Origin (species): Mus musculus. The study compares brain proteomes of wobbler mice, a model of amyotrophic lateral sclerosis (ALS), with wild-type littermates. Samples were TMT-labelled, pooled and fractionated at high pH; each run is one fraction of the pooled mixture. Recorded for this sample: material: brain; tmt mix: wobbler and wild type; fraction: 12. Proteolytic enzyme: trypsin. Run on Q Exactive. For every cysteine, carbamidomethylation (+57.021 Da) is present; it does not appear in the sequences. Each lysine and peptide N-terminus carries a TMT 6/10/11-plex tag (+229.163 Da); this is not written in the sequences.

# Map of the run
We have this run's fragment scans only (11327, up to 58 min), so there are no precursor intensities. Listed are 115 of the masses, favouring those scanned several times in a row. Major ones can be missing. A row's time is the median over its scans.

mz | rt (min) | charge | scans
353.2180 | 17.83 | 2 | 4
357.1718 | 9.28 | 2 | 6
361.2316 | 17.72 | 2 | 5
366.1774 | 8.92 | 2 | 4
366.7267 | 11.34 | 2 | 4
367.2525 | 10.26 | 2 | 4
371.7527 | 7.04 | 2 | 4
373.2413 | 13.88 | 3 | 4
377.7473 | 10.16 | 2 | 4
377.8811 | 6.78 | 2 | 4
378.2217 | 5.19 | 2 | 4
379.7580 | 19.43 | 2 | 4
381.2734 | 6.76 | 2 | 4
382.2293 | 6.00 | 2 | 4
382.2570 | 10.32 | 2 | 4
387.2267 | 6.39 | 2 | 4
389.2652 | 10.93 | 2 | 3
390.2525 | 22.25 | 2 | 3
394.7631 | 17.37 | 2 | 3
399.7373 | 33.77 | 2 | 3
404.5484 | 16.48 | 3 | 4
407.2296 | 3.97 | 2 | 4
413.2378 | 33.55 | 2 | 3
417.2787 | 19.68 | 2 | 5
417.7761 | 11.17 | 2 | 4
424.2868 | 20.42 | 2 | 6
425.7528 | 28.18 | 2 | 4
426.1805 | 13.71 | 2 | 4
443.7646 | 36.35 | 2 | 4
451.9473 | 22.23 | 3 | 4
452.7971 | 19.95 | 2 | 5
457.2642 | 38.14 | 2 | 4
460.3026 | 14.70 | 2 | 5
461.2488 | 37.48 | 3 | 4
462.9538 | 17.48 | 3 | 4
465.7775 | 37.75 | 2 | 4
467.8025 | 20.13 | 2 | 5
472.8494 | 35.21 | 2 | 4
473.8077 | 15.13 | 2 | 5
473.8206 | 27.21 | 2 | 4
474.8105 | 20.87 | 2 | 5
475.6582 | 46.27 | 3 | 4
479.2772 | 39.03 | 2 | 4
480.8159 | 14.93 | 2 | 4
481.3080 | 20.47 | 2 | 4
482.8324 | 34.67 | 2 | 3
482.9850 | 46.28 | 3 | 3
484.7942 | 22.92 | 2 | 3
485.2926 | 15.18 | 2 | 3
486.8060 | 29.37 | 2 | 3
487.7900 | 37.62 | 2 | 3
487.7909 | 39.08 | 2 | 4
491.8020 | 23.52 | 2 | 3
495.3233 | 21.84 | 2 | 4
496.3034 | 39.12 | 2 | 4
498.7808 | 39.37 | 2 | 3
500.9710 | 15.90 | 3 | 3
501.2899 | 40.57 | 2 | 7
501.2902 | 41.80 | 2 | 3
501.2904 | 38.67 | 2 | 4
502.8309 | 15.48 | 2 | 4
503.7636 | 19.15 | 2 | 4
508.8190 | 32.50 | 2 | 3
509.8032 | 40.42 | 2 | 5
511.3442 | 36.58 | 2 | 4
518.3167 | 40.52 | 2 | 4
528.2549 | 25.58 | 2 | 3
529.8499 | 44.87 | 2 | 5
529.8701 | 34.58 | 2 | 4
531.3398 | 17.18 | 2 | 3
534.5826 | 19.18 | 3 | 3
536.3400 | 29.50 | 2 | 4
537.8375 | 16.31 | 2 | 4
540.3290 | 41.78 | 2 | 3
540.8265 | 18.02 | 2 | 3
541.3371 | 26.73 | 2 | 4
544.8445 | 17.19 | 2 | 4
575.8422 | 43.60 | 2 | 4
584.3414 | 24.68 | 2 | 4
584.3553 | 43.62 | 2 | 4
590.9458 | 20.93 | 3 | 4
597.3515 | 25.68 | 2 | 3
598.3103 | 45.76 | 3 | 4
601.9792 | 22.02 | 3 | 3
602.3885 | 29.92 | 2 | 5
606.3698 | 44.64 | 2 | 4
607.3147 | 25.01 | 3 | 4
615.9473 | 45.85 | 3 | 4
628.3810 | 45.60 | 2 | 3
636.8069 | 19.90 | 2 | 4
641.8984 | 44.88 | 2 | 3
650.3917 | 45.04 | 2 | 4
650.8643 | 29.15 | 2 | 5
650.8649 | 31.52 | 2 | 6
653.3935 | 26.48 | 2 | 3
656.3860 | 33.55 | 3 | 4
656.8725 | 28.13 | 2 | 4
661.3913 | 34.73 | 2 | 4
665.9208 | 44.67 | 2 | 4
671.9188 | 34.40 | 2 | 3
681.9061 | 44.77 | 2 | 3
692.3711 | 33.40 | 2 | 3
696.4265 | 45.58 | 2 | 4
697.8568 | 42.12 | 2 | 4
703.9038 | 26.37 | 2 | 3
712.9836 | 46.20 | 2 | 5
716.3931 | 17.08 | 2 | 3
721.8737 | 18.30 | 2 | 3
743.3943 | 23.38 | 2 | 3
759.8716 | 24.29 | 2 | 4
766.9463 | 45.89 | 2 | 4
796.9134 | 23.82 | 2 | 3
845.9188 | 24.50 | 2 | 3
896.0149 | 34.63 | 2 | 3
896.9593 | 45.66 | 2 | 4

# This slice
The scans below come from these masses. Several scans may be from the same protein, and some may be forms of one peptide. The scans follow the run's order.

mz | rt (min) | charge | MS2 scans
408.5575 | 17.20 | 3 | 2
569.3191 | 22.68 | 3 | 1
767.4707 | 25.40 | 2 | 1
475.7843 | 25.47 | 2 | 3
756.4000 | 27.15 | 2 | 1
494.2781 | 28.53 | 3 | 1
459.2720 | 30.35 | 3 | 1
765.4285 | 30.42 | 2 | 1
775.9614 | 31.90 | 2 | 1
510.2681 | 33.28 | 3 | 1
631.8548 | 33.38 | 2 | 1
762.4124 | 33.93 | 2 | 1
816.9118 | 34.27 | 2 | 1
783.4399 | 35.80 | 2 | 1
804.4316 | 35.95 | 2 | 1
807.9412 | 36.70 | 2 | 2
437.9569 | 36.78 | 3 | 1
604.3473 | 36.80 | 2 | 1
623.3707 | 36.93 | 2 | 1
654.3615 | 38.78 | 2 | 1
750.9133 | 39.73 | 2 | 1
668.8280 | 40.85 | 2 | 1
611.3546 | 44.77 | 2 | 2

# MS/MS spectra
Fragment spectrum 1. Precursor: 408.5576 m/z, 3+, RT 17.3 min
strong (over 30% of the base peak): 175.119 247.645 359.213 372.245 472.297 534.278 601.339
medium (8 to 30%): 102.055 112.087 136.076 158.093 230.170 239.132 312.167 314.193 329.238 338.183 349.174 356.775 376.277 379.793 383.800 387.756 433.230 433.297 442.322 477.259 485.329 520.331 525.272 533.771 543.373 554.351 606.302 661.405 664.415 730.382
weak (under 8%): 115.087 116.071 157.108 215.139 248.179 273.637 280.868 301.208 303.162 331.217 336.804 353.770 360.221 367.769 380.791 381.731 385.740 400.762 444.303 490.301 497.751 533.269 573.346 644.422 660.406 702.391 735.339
Matches:
  ELEEYRR - 0.99
Fragment annotation: 175.119 (y1), 331.217 (y2), 247.645 (y3++), 312.167 (y4++), 433.230 (y6++), 359.213 (b1), 472.297 (b2), 601.339 (b3), 730.382 (b4), 525.272 (b6++), 157.108 (y1-H2O), 158.093 (y1-NH3), 314.193 (y2-NH3), 477.259 (y3-NH3), 239.132 (y3-NH3++), 606.302 (y4-NH3), 303.162 (y4-H2O++), 735.339 (y5-NH3), 444.303 (a2), 573.346 (a3), 702.391 (a4), 102.055 (E immonium), 112.087 (R-NH3 immonium), 136.076 (Y immonium), 230.170 (tag ion)

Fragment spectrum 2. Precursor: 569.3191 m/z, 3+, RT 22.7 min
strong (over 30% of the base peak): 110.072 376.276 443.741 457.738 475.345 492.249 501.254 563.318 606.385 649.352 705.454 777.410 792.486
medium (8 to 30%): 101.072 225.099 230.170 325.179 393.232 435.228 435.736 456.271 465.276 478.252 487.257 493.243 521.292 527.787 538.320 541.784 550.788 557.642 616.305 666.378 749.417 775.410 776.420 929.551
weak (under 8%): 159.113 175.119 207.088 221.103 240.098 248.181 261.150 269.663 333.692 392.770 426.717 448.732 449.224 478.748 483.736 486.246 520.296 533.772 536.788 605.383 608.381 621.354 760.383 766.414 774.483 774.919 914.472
Matches:
  YQQQHSVMVK - 0.99
Fragment annotation: 376.276 (y1), 475.345 (y2), 606.385 (y3), 705.454 (y4), 792.486 (y5), 929.551 (y6), 465.276 (y6++), 393.232 (b1), 521.292 (b2), 649.352 (b3), 777.410 (b4), 914.472 (b5), 457.738 (b5++), 501.254 (b6++), 550.788 (b7++), 616.305 (b8++), 774.483 (y5-H2O), 456.271 (y6-H2O++), 520.296 (y7-H2O++), 760.383 (b4-NH3), 448.732 (b5-H2O++), 449.224 (b5-NH3++), 492.249 (b6-H2O++), 541.784 (b7-H2O++), 621.354 (a3), 749.417 (a4), 563.318 (precursor-H2O+++), 207.088 (HS-H2O internal), 225.099 (HS internal), 101.072 (Q immonium), 110.072 (H immonium), 230.170 (tag ion)

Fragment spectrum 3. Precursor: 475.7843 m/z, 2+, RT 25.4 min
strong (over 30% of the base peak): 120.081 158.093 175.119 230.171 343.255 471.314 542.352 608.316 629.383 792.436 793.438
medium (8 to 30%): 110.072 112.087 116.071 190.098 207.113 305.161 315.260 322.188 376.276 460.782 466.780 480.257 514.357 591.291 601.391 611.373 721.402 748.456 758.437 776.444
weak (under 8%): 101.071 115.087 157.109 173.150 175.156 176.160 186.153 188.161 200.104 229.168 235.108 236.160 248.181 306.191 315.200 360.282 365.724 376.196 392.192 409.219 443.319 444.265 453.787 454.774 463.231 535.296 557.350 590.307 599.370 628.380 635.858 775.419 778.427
Matches:
  AGLASFR - 0.85
  anything else - 0.15
Fragment annotation: 175.119 (y1), 322.188 (y2), 409.219 (y3), 480.257 (y4), 471.314 (b3), 542.352 (b4), 629.383 (b5), 776.444 (b6), 157.109 (y1-H2O), 158.093 (y1-NH3), 305.161 (y2-NH3), 392.192 (y3-NH3), 463.231 (y4-NH3), 611.373 (b5-H2O), 758.437 (b6-H2O), 443.319 (a3), 514.357 (a4), 601.391 (a5), 748.456 (a6), 466.780 (precursor-H2O++), 207.113 (SF-CO internal), 235.108 (SF internal), 112.087 (R-NH3 immonium), 120.081 (F immonium), 230.171 (tag ion)

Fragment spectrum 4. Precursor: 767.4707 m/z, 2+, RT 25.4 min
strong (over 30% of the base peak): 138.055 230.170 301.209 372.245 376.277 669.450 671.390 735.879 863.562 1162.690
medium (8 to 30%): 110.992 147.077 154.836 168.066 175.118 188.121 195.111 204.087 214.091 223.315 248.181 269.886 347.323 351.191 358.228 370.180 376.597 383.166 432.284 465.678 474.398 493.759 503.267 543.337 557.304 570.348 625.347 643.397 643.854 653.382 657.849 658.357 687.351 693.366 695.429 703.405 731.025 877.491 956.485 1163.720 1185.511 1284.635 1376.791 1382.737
Matches:
  AAPTTPPPPVK - 0.99
Fragment annotation: 376.277 (y1), 669.450 (y4), 863.562 (y6), 432.284 (y6++), 301.209 (b1), 372.245 (b2), 570.348 (b4), 671.390 (b5), 653.382 (b5-H2O), 643.397 (a5), 230.170 (tag ion)

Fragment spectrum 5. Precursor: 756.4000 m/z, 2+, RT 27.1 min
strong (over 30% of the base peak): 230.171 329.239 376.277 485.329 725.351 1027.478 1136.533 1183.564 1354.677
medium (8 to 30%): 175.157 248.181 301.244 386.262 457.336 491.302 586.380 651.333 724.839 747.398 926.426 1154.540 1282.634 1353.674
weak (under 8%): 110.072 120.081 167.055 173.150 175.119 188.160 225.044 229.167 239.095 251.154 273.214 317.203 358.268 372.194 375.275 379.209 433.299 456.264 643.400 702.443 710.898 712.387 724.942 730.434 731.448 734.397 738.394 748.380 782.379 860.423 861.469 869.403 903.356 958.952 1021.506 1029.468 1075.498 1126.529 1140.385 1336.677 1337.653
Matches:
  VGVTGSMCDK - 0.99
Fragment annotation: 376.277 (y1), 491.302 (y2), 651.333 (y3), 782.379 (y4), 869.403 (y5), 926.426 (y6), 1027.478 (y7), 1126.529 (y8), 1183.564 (y9), 329.239 (b1), 386.262 (b2), 485.329 (b3), 586.380 (b4), 643.400 (b5), 730.434 (b6), 861.469 (b7), 1021.506 (b8), 1136.533 (b9), 301.244 (a1), 358.268 (a2), 457.336 (a3), 747.398 (precursor-H2O++), 230.171 (tag ion)

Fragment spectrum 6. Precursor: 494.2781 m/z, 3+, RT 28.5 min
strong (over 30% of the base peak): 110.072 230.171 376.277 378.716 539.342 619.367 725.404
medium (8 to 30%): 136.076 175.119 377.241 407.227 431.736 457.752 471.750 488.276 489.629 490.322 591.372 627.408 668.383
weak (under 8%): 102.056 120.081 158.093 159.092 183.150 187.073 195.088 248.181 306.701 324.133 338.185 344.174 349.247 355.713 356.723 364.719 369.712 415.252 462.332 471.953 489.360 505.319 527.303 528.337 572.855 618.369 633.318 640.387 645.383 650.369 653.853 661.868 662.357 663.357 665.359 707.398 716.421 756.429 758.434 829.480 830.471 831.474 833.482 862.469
Matches:
  FLEHGEYK - 0.99
Fragment annotation: 376.277 (y1), 539.342 (y2), 668.383 (y3), 725.404 (y4), 862.469 (y5), 431.736 (y5++), 377.241 (b1), 490.322 (b2), 619.367 (b3), 756.429 (b4), 378.716 (b4++), 407.227 (b5++), 471.750 (b6++), 650.369 (y3-H2O), 707.398 (y4-H2O), 369.712 (b4-H2O++), 349.247 (a1), 462.332 (a2), 591.372 (a3), 488.276 (precursor-H2O+++), 187.073 (GE internal), 195.088 (HG internal), 324.133 (EHG internal), 102.056 (E immonium), 110.072 (H immonium), 120.081 (F immonium), 136.076 (Y immonium), 230.171 (tag ion)

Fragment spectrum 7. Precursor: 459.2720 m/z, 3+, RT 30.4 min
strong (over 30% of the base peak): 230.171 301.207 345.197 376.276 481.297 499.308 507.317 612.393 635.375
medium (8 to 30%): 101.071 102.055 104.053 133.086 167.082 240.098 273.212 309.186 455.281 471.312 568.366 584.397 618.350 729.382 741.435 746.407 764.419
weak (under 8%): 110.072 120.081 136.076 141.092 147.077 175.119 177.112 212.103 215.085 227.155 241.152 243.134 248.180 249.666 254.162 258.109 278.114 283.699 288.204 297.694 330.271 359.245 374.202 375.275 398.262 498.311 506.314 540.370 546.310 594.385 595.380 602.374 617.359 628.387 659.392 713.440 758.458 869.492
Matches:
  APTIEQMK - 0.99
Fragment annotation: 376.276 (y1), 507.317 (y2), 254.162 (y2++), 635.375 (y3), 764.419 (y4), 301.207 (b1), 398.262 (b2), 499.308 (b3), 612.393 (b4), 741.435 (b5), 869.492 (b6), 359.245 (y1-NH3), 618.350 (y3-NH3), 746.407 (y4-H2O), 374.202 (y4-NH3++), 481.297 (b3-H2O), 594.385 (b4-H2O), 273.212 (a1), 471.312 (a3), 584.397 (a4), 713.440 (a5), 240.098 (EQ-H2O internal), 243.134 (IE internal), 258.109 (EQ internal), 101.071 (Q immonium), 102.055 (E immonium), 104.053 (M immonium), 230.171 (tag ion)

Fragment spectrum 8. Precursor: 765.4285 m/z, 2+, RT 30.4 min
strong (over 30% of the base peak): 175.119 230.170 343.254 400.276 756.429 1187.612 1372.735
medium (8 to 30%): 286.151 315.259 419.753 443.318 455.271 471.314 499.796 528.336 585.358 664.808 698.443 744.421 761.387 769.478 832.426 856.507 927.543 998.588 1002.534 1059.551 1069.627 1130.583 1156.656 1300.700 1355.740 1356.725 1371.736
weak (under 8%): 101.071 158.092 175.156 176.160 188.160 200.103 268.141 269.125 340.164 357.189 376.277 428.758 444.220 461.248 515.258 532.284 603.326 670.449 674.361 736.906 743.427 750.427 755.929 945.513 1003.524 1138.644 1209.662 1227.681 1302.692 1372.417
Matches:
  LGAGGLASAAASAQR - 0.99
Fragment annotation: 175.119 (y1), 461.248 (y4), 532.284 (y5), 603.326 (y6), 674.361 (y7), 761.387 (y8), 832.426 (y9), 945.513 (y10), 1002.534 (y11), 1059.551 (y12), 1130.583 (y13), 1187.612 (y14), 343.254 (b1), 400.276 (b2), 471.314 (b3), 528.336 (b4), 585.358 (b5), 698.443 (b6), 769.478 (b7), 856.507 (b8), 927.543 (b9), 998.588 (b10), 1069.627 (b11), 1156.656 (b12), 1227.681 (b13), 1355.740 (b14), 158.092 (y1-NH3), 286.151 (y2-NH3), 357.189 (y3-NH3), 444.220 (y4-NH3), 515.258 (y5-NH3), 1138.644 (b12-H2O), 1209.662 (b13-H2O), 315.259 (a1), 443.318 (a3), 670.449 (a6), 756.429 (precursor-H2O++), 200.103 (AQ internal), 101.071 (Q immonium), 230.170 (tag ion)

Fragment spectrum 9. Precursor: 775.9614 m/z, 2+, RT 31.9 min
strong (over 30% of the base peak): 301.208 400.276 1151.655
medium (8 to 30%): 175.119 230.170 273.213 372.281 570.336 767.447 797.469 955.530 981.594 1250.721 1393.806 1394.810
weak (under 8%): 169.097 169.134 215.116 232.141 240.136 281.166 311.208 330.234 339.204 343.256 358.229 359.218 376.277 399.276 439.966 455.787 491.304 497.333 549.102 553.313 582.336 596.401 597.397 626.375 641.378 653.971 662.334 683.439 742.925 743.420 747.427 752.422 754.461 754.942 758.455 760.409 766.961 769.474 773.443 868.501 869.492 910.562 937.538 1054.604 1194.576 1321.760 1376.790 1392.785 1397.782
Matches:
  AVPVSNIAPAAVGR - 0.99
Fragment annotation: 175.119 (y1), 232.141 (y2), 570.336 (y6), 641.378 (y7), 754.461 (y8), 868.501 (y9), 955.530 (y10), 1054.604 (y11), 1151.655 (y12), 1250.721 (y13), 301.208 (b1), 400.276 (b2), 497.333 (b3), 596.401 (b4), 683.439 (b5), 797.469 (b6), 910.562 (b7), 981.594 (b8), 1376.790 (b13), 215.116 (y2-NH3), 553.313 (y6-NH3), 937.538 (y10-H2O), 273.213 (a1), 372.281 (a2), 769.474 (a6), 766.961 (precursor-H2O++), 767.447 (precursor-NH3++), 169.097 (AP internal), 240.136 (APA internal), 339.204 (PAAV internal), 230.170 (tag ion)

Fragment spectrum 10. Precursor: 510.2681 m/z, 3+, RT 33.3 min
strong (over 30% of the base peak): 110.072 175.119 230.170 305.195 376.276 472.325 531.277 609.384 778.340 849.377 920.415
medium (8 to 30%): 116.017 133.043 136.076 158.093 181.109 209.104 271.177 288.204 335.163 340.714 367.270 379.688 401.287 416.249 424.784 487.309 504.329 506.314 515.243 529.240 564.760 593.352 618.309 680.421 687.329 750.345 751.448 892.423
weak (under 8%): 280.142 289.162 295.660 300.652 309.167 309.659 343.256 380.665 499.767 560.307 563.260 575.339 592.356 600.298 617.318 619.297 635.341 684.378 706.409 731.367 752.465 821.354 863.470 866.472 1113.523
Matches:
  WDSCAAHAILR - 0.99
Fragment annotation: 175.119 (y1), 288.204 (y2), 401.287 (y3), 472.325 (y4), 609.384 (y5), 305.195 (y5++), 680.421 (y6), 340.714 (y6++), 499.767 (y9++), 416.249 (b1), 531.277 (b2), 618.309 (b3), 778.340 (b4), 849.377 (b5), 920.415 (b6), 529.240 (b7++), 564.760 (b8++), 158.093 (y1-NH3), 271.177 (y2-NH3), 592.356 (y5-NH3), 600.298 (b3-H2O), 750.345 (a4), 892.423 (a6), 181.109 (AH-CO internal), 209.104 (AH internal), 280.142 (AAH internal), 110.072 (H immonium), 133.043 (C(cam) immonium), 230.170 (tag ion)

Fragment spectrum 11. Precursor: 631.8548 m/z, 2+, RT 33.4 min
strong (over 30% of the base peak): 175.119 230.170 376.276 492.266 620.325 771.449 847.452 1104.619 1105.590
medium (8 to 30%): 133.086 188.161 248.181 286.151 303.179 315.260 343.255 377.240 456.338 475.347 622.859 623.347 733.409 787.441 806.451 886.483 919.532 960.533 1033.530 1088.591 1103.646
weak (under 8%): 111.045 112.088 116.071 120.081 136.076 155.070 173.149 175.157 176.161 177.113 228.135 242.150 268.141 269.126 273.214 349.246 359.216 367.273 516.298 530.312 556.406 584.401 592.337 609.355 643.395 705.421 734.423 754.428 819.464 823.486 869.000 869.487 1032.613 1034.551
Matches:
  FDQLNIQR - 0.99
Fragment annotation: 175.119 (y1), 303.179 (y2), 530.312 (y4), 643.395 (y5), 771.449 (y6), 886.483 (y7), 377.240 (b1), 492.266 (b2), 620.325 (b3), 733.409 (b4), 847.452 (b5), 960.533 (b6), 1088.591 (b7), 286.151 (y2-NH3), 754.428 (y6-NH3), 349.246 (a1), 592.337 (a3), 622.859 (precursor-H2O++), 623.347 (precursor-NH3++), 228.135 (LN internal), 242.150 (QL internal), 112.088 (R-NH3 immonium), 120.081 (F immonium), 230.170 (tag ion)

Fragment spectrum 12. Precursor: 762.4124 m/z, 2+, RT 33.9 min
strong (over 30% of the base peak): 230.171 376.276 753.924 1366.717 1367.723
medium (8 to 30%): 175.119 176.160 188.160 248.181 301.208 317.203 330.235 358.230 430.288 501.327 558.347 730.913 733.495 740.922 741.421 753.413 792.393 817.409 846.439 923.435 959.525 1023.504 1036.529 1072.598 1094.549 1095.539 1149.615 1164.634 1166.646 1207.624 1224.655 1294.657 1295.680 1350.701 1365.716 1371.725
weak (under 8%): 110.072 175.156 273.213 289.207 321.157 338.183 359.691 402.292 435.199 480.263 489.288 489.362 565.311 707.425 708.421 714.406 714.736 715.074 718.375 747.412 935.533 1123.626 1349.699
Matches:
  SLAGCQIINYR - 0.99
Fragment annotation: 175.119 (y1), 338.183 (y2), 565.311 (y4), 1023.504 (y8), 1094.549 (y9), 1207.624 (y10), 317.203 (b1), 430.288 (b2), 501.327 (b3), 558.347 (b4), 718.375 (b5), 846.439 (b6), 959.525 (b7), 1072.598 (b8), 1349.699 (b10), 321.157 (y2-NH3), 435.199 (y3-NH3), 289.207 (a1), 402.292 (a2), 753.413 (precursor-H2O++), 230.171 (tag ion), 1350.701 (b10 13C)

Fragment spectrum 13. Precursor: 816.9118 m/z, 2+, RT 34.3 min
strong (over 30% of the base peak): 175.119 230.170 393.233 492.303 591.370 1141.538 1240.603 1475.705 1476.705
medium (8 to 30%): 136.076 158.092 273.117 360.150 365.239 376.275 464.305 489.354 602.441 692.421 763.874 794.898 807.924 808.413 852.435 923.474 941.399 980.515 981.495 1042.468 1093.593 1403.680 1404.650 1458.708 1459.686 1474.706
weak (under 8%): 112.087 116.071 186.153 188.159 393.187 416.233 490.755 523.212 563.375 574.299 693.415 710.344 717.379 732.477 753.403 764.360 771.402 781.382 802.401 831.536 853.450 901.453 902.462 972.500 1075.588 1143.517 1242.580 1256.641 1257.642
Matches:
  YVVTCAGLYSDR - 0.99
Fragment annotation: 175.119 (y1), 710.344 (y6), 781.382 (y7), 941.399 (y8), 1042.468 (y9), 1141.538 (y10), 1240.603 (y11), 393.233 (b1), 492.303 (b2), 591.370 (b3), 692.421 (b4), 852.435 (b5), 923.474 (b6), 980.515 (b7), 1093.593 (b8), 1256.641 (b9), 1458.708 (b11), 158.092 (y1-NH3), 273.117 (y2-NH3), 360.150 (y3-NH3), 523.212 (y4-NH3), 764.360 (y7-NH3), 1075.588 (b8-H2O), 365.239 (a1), 464.305 (a2), 563.375 (a3), 807.924 (precursor-H2O++), 808.413 (precursor-NH3++), 112.087 (R-NH3 immonium), 136.076 (Y immonium), 230.170 (tag ion), 1257.642 (b9 13C)
Likely interfering peptide: GETGPMVAATLK (2+, m/z 816.97): 376.275 (y1), 416.233 (b2), 574.299 (b4), 732.477 (y5), 802.401 (b6), 972.500 (b8)

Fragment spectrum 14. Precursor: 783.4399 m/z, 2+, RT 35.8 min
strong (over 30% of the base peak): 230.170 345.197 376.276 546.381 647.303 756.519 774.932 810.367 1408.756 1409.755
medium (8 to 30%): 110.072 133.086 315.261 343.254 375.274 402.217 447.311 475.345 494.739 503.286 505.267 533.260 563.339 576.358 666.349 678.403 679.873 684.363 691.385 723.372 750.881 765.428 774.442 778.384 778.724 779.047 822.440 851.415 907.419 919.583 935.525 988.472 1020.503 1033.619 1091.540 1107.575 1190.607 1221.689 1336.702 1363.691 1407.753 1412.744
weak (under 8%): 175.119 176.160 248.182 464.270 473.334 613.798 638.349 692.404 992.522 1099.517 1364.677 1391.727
Matches:
  DGMNYPIAVK - 0.99
Fragment annotation: 376.276 (y1), 475.345 (y2), 546.381 (y3), 756.519 (y5), 919.583 (y6), 1033.619 (y7), 1221.689 (y9), 345.197 (b1), 402.217 (b2), 533.260 (b3), 647.303 (b4), 810.367 (b5), 907.419 (b6), 1020.503 (b7), 1091.540 (b8), 1190.607 (b9), 505.267 (a3), 774.442 (precursor-H2O++), 774.932 (precursor-NH3++), 230.170 (tag ion)
Likely interfering peptide: FSVCVLGDQQHCDEAK (3+, m/z 784.39): 447.311 (y2), 464.270 (b2), 563.339 (b3), 576.358 (y3), 691.385 (y4), 723.372 (b4), 822.440 (b5), 851.415 (y5), 935.525 (b6), 988.472 (y6), 1107.575 (b8), 1363.691 (b10)

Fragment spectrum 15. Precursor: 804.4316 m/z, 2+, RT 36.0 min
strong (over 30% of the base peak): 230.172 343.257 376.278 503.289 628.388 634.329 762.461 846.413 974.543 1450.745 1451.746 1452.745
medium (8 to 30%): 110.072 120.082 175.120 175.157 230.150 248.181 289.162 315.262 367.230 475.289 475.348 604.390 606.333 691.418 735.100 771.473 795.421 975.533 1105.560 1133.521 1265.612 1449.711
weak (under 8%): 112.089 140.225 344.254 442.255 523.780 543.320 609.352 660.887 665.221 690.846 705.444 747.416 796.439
Matches:
  LCMPDASEVK - 0.99
Fragment annotation: 376.278 (y1), 475.348 (y2), 604.390 (y3), 691.418 (y4), 762.461 (y5), 974.543 (y7), 1265.612 (y9), 343.257 (b1), 503.289 (b2), 634.329 (b3), 846.413 (b5), 1133.521 (b8), 315.262 (a1), 475.289 (a2), 606.333 (a3), 230.172 (tag ion)

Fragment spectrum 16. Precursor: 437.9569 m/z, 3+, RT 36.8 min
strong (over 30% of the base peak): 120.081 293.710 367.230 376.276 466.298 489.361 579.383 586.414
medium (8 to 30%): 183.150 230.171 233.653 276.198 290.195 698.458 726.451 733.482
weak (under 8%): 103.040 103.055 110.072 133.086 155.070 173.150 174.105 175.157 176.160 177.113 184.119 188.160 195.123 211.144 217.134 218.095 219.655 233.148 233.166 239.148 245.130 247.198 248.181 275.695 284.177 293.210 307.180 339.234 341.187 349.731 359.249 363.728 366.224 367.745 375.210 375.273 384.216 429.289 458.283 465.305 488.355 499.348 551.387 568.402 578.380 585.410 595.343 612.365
Matches:
  HVLFPLK - 0.99
Fragment annotation: 376.276 (y1), 489.361 (y2), 586.414 (y3), 293.710 (y3++), 733.482 (y4), 367.230 (b1), 184.119 (b1++), 466.298 (b2), 233.653 (b2++), 579.383 (b3), 290.195 (b3++), 726.451 (b4), 363.728 (b4++), 359.249 (y1-NH3), 568.402 (y3-H2O), 339.234 (a1), 551.387 (a3), 698.458 (a4), 183.150 (PL-CO internal), 211.144 (PL internal), 217.134 (FP-CO internal), 245.130 (FP internal), 110.072 (H immonium), 120.081 (F immonium), 230.171 (tag ion)

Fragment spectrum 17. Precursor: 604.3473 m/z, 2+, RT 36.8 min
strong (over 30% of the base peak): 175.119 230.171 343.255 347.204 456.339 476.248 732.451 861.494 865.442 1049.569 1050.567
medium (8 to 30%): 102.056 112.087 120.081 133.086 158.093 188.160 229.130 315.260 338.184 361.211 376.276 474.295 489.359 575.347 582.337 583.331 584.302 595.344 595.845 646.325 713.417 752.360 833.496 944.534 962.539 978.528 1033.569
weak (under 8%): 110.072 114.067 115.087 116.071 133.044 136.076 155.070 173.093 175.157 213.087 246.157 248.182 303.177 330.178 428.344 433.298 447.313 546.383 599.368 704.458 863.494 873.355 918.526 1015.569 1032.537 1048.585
Matches:
  LIFEETAR - 0.99
Fragment annotation: 175.119 (y1), 246.157 (y2), 347.204 (y3), 476.248 (y4), 752.360 (y6), 865.442 (y7), 343.255 (b1), 456.339 (b2), 732.451 (b4), 861.494 (b5), 962.539 (b6), 158.093 (y1-NH3), 229.130 (y2-NH3), 330.178 (y3-NH3), 944.534 (b6-H2O), 1015.569 (b7-H2O), 315.260 (a1), 428.344 (a2), 704.458 (a4), 833.496 (a5), 595.344 (precursor-H2O++), 173.093 (TA internal), 102.056 (E immonium), 112.087 (R-NH3 immonium), 120.081 (F immonium), 230.171 (tag ion), 595.845 (precursor-H2O++ 13C)

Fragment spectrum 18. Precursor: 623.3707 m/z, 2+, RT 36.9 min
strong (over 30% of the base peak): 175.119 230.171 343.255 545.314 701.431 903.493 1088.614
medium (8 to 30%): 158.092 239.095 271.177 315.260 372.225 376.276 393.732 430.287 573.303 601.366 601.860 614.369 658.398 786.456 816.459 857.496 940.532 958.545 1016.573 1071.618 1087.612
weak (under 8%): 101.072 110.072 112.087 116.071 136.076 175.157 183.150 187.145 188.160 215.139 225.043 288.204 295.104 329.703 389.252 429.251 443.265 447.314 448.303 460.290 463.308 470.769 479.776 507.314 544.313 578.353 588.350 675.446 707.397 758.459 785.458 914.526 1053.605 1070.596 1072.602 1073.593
Matches:
  LSDLQATLR - 0.99
Fragment annotation: 175.119 (y1), 288.204 (y2), 389.252 (y3), 460.290 (y4), 588.350 (y5), 701.431 (y6), 816.459 (y7), 903.493 (y8), 343.255 (b1), 430.287 (b2), 545.314 (b3), 658.398 (b4), 786.456 (b5), 857.496 (b6), 958.545 (b7), 1071.618 (b8), 158.092 (y1-NH3), 271.177 (y2-NH3), 372.225 (y3-NH3), 443.265 (y4-NH3), 940.532 (b7-H2O), 315.260 (a1), 758.459 (a5), 614.369 (precursor-H2O++), 187.145 (TL-CO internal), 215.139 (TL internal), 101.072 (Q immonium), 112.087 (R-NH3 immonium), 230.171 (tag ion)

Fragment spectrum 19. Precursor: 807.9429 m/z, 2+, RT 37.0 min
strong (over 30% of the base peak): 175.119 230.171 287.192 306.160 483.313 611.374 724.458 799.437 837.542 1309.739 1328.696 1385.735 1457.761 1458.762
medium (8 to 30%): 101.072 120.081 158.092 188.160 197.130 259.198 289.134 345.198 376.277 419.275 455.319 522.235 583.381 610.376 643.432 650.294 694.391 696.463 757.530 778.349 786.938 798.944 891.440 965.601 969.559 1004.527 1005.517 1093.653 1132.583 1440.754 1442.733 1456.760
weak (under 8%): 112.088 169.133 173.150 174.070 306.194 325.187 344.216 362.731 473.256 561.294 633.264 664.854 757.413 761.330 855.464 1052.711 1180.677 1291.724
Matches:
  GPVQLIQQSEMR - 0.99
Fragment annotation: 175.119 (y1), 306.160 (y2), 522.235 (y4), 650.294 (y5), 778.349 (y6), 891.440 (y7), 1004.527 (y8), 1132.583 (y9), 1328.696 (y11), 664.854 (y11++), 287.192 (b1), 483.313 (b3), 611.374 (b4), 724.458 (b5), 837.542 (b6), 965.601 (b7), 1093.653 (b8), 1180.677 (b9), 1309.739 (b10), 158.092 (y1-NH3), 289.134 (y2-NH3), 633.264 (y5-NH3), 761.330 (y6-NH3), 1291.724 (b10-H2O), 259.198 (a1), 455.319 (a3), 583.381 (a4), 696.463 (a5), 798.944 (precursor-H2O++), 799.437 (precursor-NH3++), 169.133 (PV-CO internal), 197.130 (PV internal), 325.187 (PVQ internal), 101.072 (Q immonium), 112.088 (R-NH3 immonium), 230.171 (tag ion)

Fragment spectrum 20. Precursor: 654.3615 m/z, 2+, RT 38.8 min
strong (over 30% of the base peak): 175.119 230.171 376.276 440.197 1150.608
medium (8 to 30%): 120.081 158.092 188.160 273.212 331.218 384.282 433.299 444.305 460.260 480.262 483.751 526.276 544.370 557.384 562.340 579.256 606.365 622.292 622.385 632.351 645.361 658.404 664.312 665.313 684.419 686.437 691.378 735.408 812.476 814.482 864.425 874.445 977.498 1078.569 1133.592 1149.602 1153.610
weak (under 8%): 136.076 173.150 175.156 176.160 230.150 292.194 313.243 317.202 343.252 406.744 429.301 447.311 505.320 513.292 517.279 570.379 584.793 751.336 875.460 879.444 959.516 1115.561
Matches:
  TLLEQFGDR - 0.99
Fragment annotation: 175.119 (y1), 622.292 (y5), 751.336 (y6), 864.425 (y7), 977.498 (y8), 331.218 (b1), 444.305 (b2), 557.384 (b3), 686.437 (b4), 814.482 (b5), 1133.592 (b8), 158.092 (y1-NH3), 645.361 (precursor-H2O++), 120.081 (F immonium), 230.171 (tag ion)

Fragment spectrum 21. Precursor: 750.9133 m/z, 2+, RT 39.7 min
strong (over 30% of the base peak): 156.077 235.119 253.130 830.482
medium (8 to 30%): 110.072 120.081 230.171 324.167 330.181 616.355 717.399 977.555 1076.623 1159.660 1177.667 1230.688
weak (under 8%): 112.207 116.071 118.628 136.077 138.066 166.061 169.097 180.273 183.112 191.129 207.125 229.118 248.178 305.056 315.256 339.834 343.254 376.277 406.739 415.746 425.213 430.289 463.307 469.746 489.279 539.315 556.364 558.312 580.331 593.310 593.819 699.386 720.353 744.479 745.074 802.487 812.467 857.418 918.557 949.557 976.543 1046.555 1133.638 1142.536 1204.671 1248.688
Matches:
  ISGETIFVTAPH - 0.99
Fragment annotation: 156.077 (y1), 253.130 (y2), 324.167 (y3), 425.213 (y4), 343.254 (b1), 430.289 (b2), 616.355 (b4), 717.399 (b5), 830.482 (b6), 977.555 (b7), 1076.623 (b8), 1177.667 (b9), 1248.688 (b10), 138.066 (y1-H2O), 235.119 (y2-H2O), 699.386 (b5-H2O), 812.467 (b6-H2O), 1159.660 (b9-H2O), 1230.688 (b10-H2O), 315.256 (a1), 802.487 (a6), 949.557 (a7), 169.097 (AP internal), 110.072 (H immonium), 120.081 (F immonium), 230.171 (tag ion)

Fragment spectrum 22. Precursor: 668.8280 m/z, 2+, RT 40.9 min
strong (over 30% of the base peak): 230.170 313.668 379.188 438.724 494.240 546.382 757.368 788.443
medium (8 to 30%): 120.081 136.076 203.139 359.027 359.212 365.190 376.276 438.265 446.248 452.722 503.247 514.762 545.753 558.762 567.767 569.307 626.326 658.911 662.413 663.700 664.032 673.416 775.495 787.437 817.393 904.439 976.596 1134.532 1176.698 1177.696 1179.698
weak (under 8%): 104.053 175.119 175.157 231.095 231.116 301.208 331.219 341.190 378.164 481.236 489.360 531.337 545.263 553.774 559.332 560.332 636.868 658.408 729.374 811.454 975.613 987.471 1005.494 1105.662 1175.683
Matches:
  AHMGMFTELA - 0.99
Fragment annotation: 203.139 (y2), 301.208 (b1), 438.265 (b2), 569.307 (b3), 626.326 (b4), 757.368 (b5), 379.188 (b5++), 904.439 (b6), 452.722 (b6++), 1005.494 (b7), 503.247 (b7++), 1134.532 (b8), 567.767 (b8++), 987.471 (b7-H2O), 494.240 (b7-H2O++), 558.762 (b8-H2O++), 729.374 (a5), 378.164 (FTE internal), 104.053 (M immonium), 120.081 (F immonium), 230.170 (tag ion)

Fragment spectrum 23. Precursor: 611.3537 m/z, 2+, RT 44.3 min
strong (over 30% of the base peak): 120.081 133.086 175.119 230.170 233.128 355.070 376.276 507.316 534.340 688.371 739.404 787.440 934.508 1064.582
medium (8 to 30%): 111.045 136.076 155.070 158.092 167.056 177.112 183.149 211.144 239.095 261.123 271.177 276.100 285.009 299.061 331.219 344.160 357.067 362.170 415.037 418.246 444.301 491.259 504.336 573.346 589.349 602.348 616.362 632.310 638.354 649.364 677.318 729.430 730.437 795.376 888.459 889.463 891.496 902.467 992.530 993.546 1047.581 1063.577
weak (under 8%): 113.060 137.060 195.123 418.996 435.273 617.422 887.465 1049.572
Matches:
  TLEDVFLR - 0.99
Fragment annotation: 175.119 (y1), 435.273 (y3), 534.340 (y4), 649.364 (y5), 891.496 (y7), 331.219 (b1), 444.301 (b2), 573.346 (b3), 688.371 (b4), 787.440 (b5), 934.508 (b6), 1047.581 (b7), 158.092 (y1-NH3), 271.177 (y2-NH3), 418.246 (y3-NH3), 602.348 (precursor-H2O++), 362.170 (DVF internal), 120.081 (F immonium), 230.170 (tag ion)

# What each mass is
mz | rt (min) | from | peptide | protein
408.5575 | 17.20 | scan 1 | ELEEYRR | Add1
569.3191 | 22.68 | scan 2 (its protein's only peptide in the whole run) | YQQQHSVMVK | Pex19 (rests on one peptide)
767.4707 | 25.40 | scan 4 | AAPTTPPPPVK | Nckipsd
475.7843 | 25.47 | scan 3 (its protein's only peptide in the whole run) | AGLASFR | Obscn (rests on one peptide)
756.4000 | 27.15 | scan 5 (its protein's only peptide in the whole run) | VGVTGSMCDK | Megf9 (rests on one peptide)
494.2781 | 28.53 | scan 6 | FLEHGEYK | Mpp3
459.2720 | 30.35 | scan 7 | APTIEQMK | Mapk1
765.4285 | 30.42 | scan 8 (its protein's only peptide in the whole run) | LGAGGLASAAASAQR | Prrt1 (rests on one peptide)
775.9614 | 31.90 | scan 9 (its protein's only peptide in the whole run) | AVPVSNIAPAAVGR | Pdxdc1 (rests on one peptide)
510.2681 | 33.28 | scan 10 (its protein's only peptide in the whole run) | WDSCAAHAILR | Inpp1 (rests on one peptide)
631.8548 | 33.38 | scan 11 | FDQLNIQR | Ocrl
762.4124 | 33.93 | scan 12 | SLAGCQIINYR | Cltc
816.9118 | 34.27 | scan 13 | YVVTCAGLYSDR | L2hgdh
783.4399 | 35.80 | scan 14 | DGMNYPIAVK | L2hgdh
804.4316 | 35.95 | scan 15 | LCMPDASEVK | Ocrl
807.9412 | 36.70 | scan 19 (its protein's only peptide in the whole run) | GPVQLIQQSEMR | Kctd16 (rests on one peptide)
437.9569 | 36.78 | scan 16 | HVLFPLK | Yars1
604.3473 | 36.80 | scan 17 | LIFEETAR | Mapk1
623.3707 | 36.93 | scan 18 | LSDLQATLR | Nckipsd
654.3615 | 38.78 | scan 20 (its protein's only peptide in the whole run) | TLLEQFGDR | Usp25 (rests on one peptide)
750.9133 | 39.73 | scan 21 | ISGETIFVTAPH | Cltc
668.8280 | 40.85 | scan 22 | AHMGMFTELA | Cltc
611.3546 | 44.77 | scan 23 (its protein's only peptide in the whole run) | TLEDVFLR | Mrps24 (rests on one peptide)

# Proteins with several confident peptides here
- Scans 4 and 18: 2 peptides of NCK-interacting protein with SH3 domain (Nckipsd, Q9ESJ4). These scans cover residues 170-180 and 672-680 of its 714 residues.
- Scans 7 and 17: 2 peptides of Mitogen-activated protein kinase 1 (Mapk1, P63085). These scans cover residues 90-97 and 344-351 of its 358 residues.
- Scans 11 and 15: 2 peptides of Inositol polyphosphate 5-phosphatase OCRL (Ocrl, Q6NVF0). These scans cover residues 426-435 and 449-456 of its 900 residues.
- Scans 12, 21 and 22: 3 peptides of Clathrin heavy chain 1 (Cltc, Q68FD5). These scans cover residues 147-157, 298-309 and 1312-1321 of its 1675 residues.
- Scans 13 and 14: 2 peptides of L-2-hydroxyglutarate dehydrogenase, mitochondrial (L2hgdh, Q91YP0). These scans cover residues 235-244 and 255-266 of its 464 residues.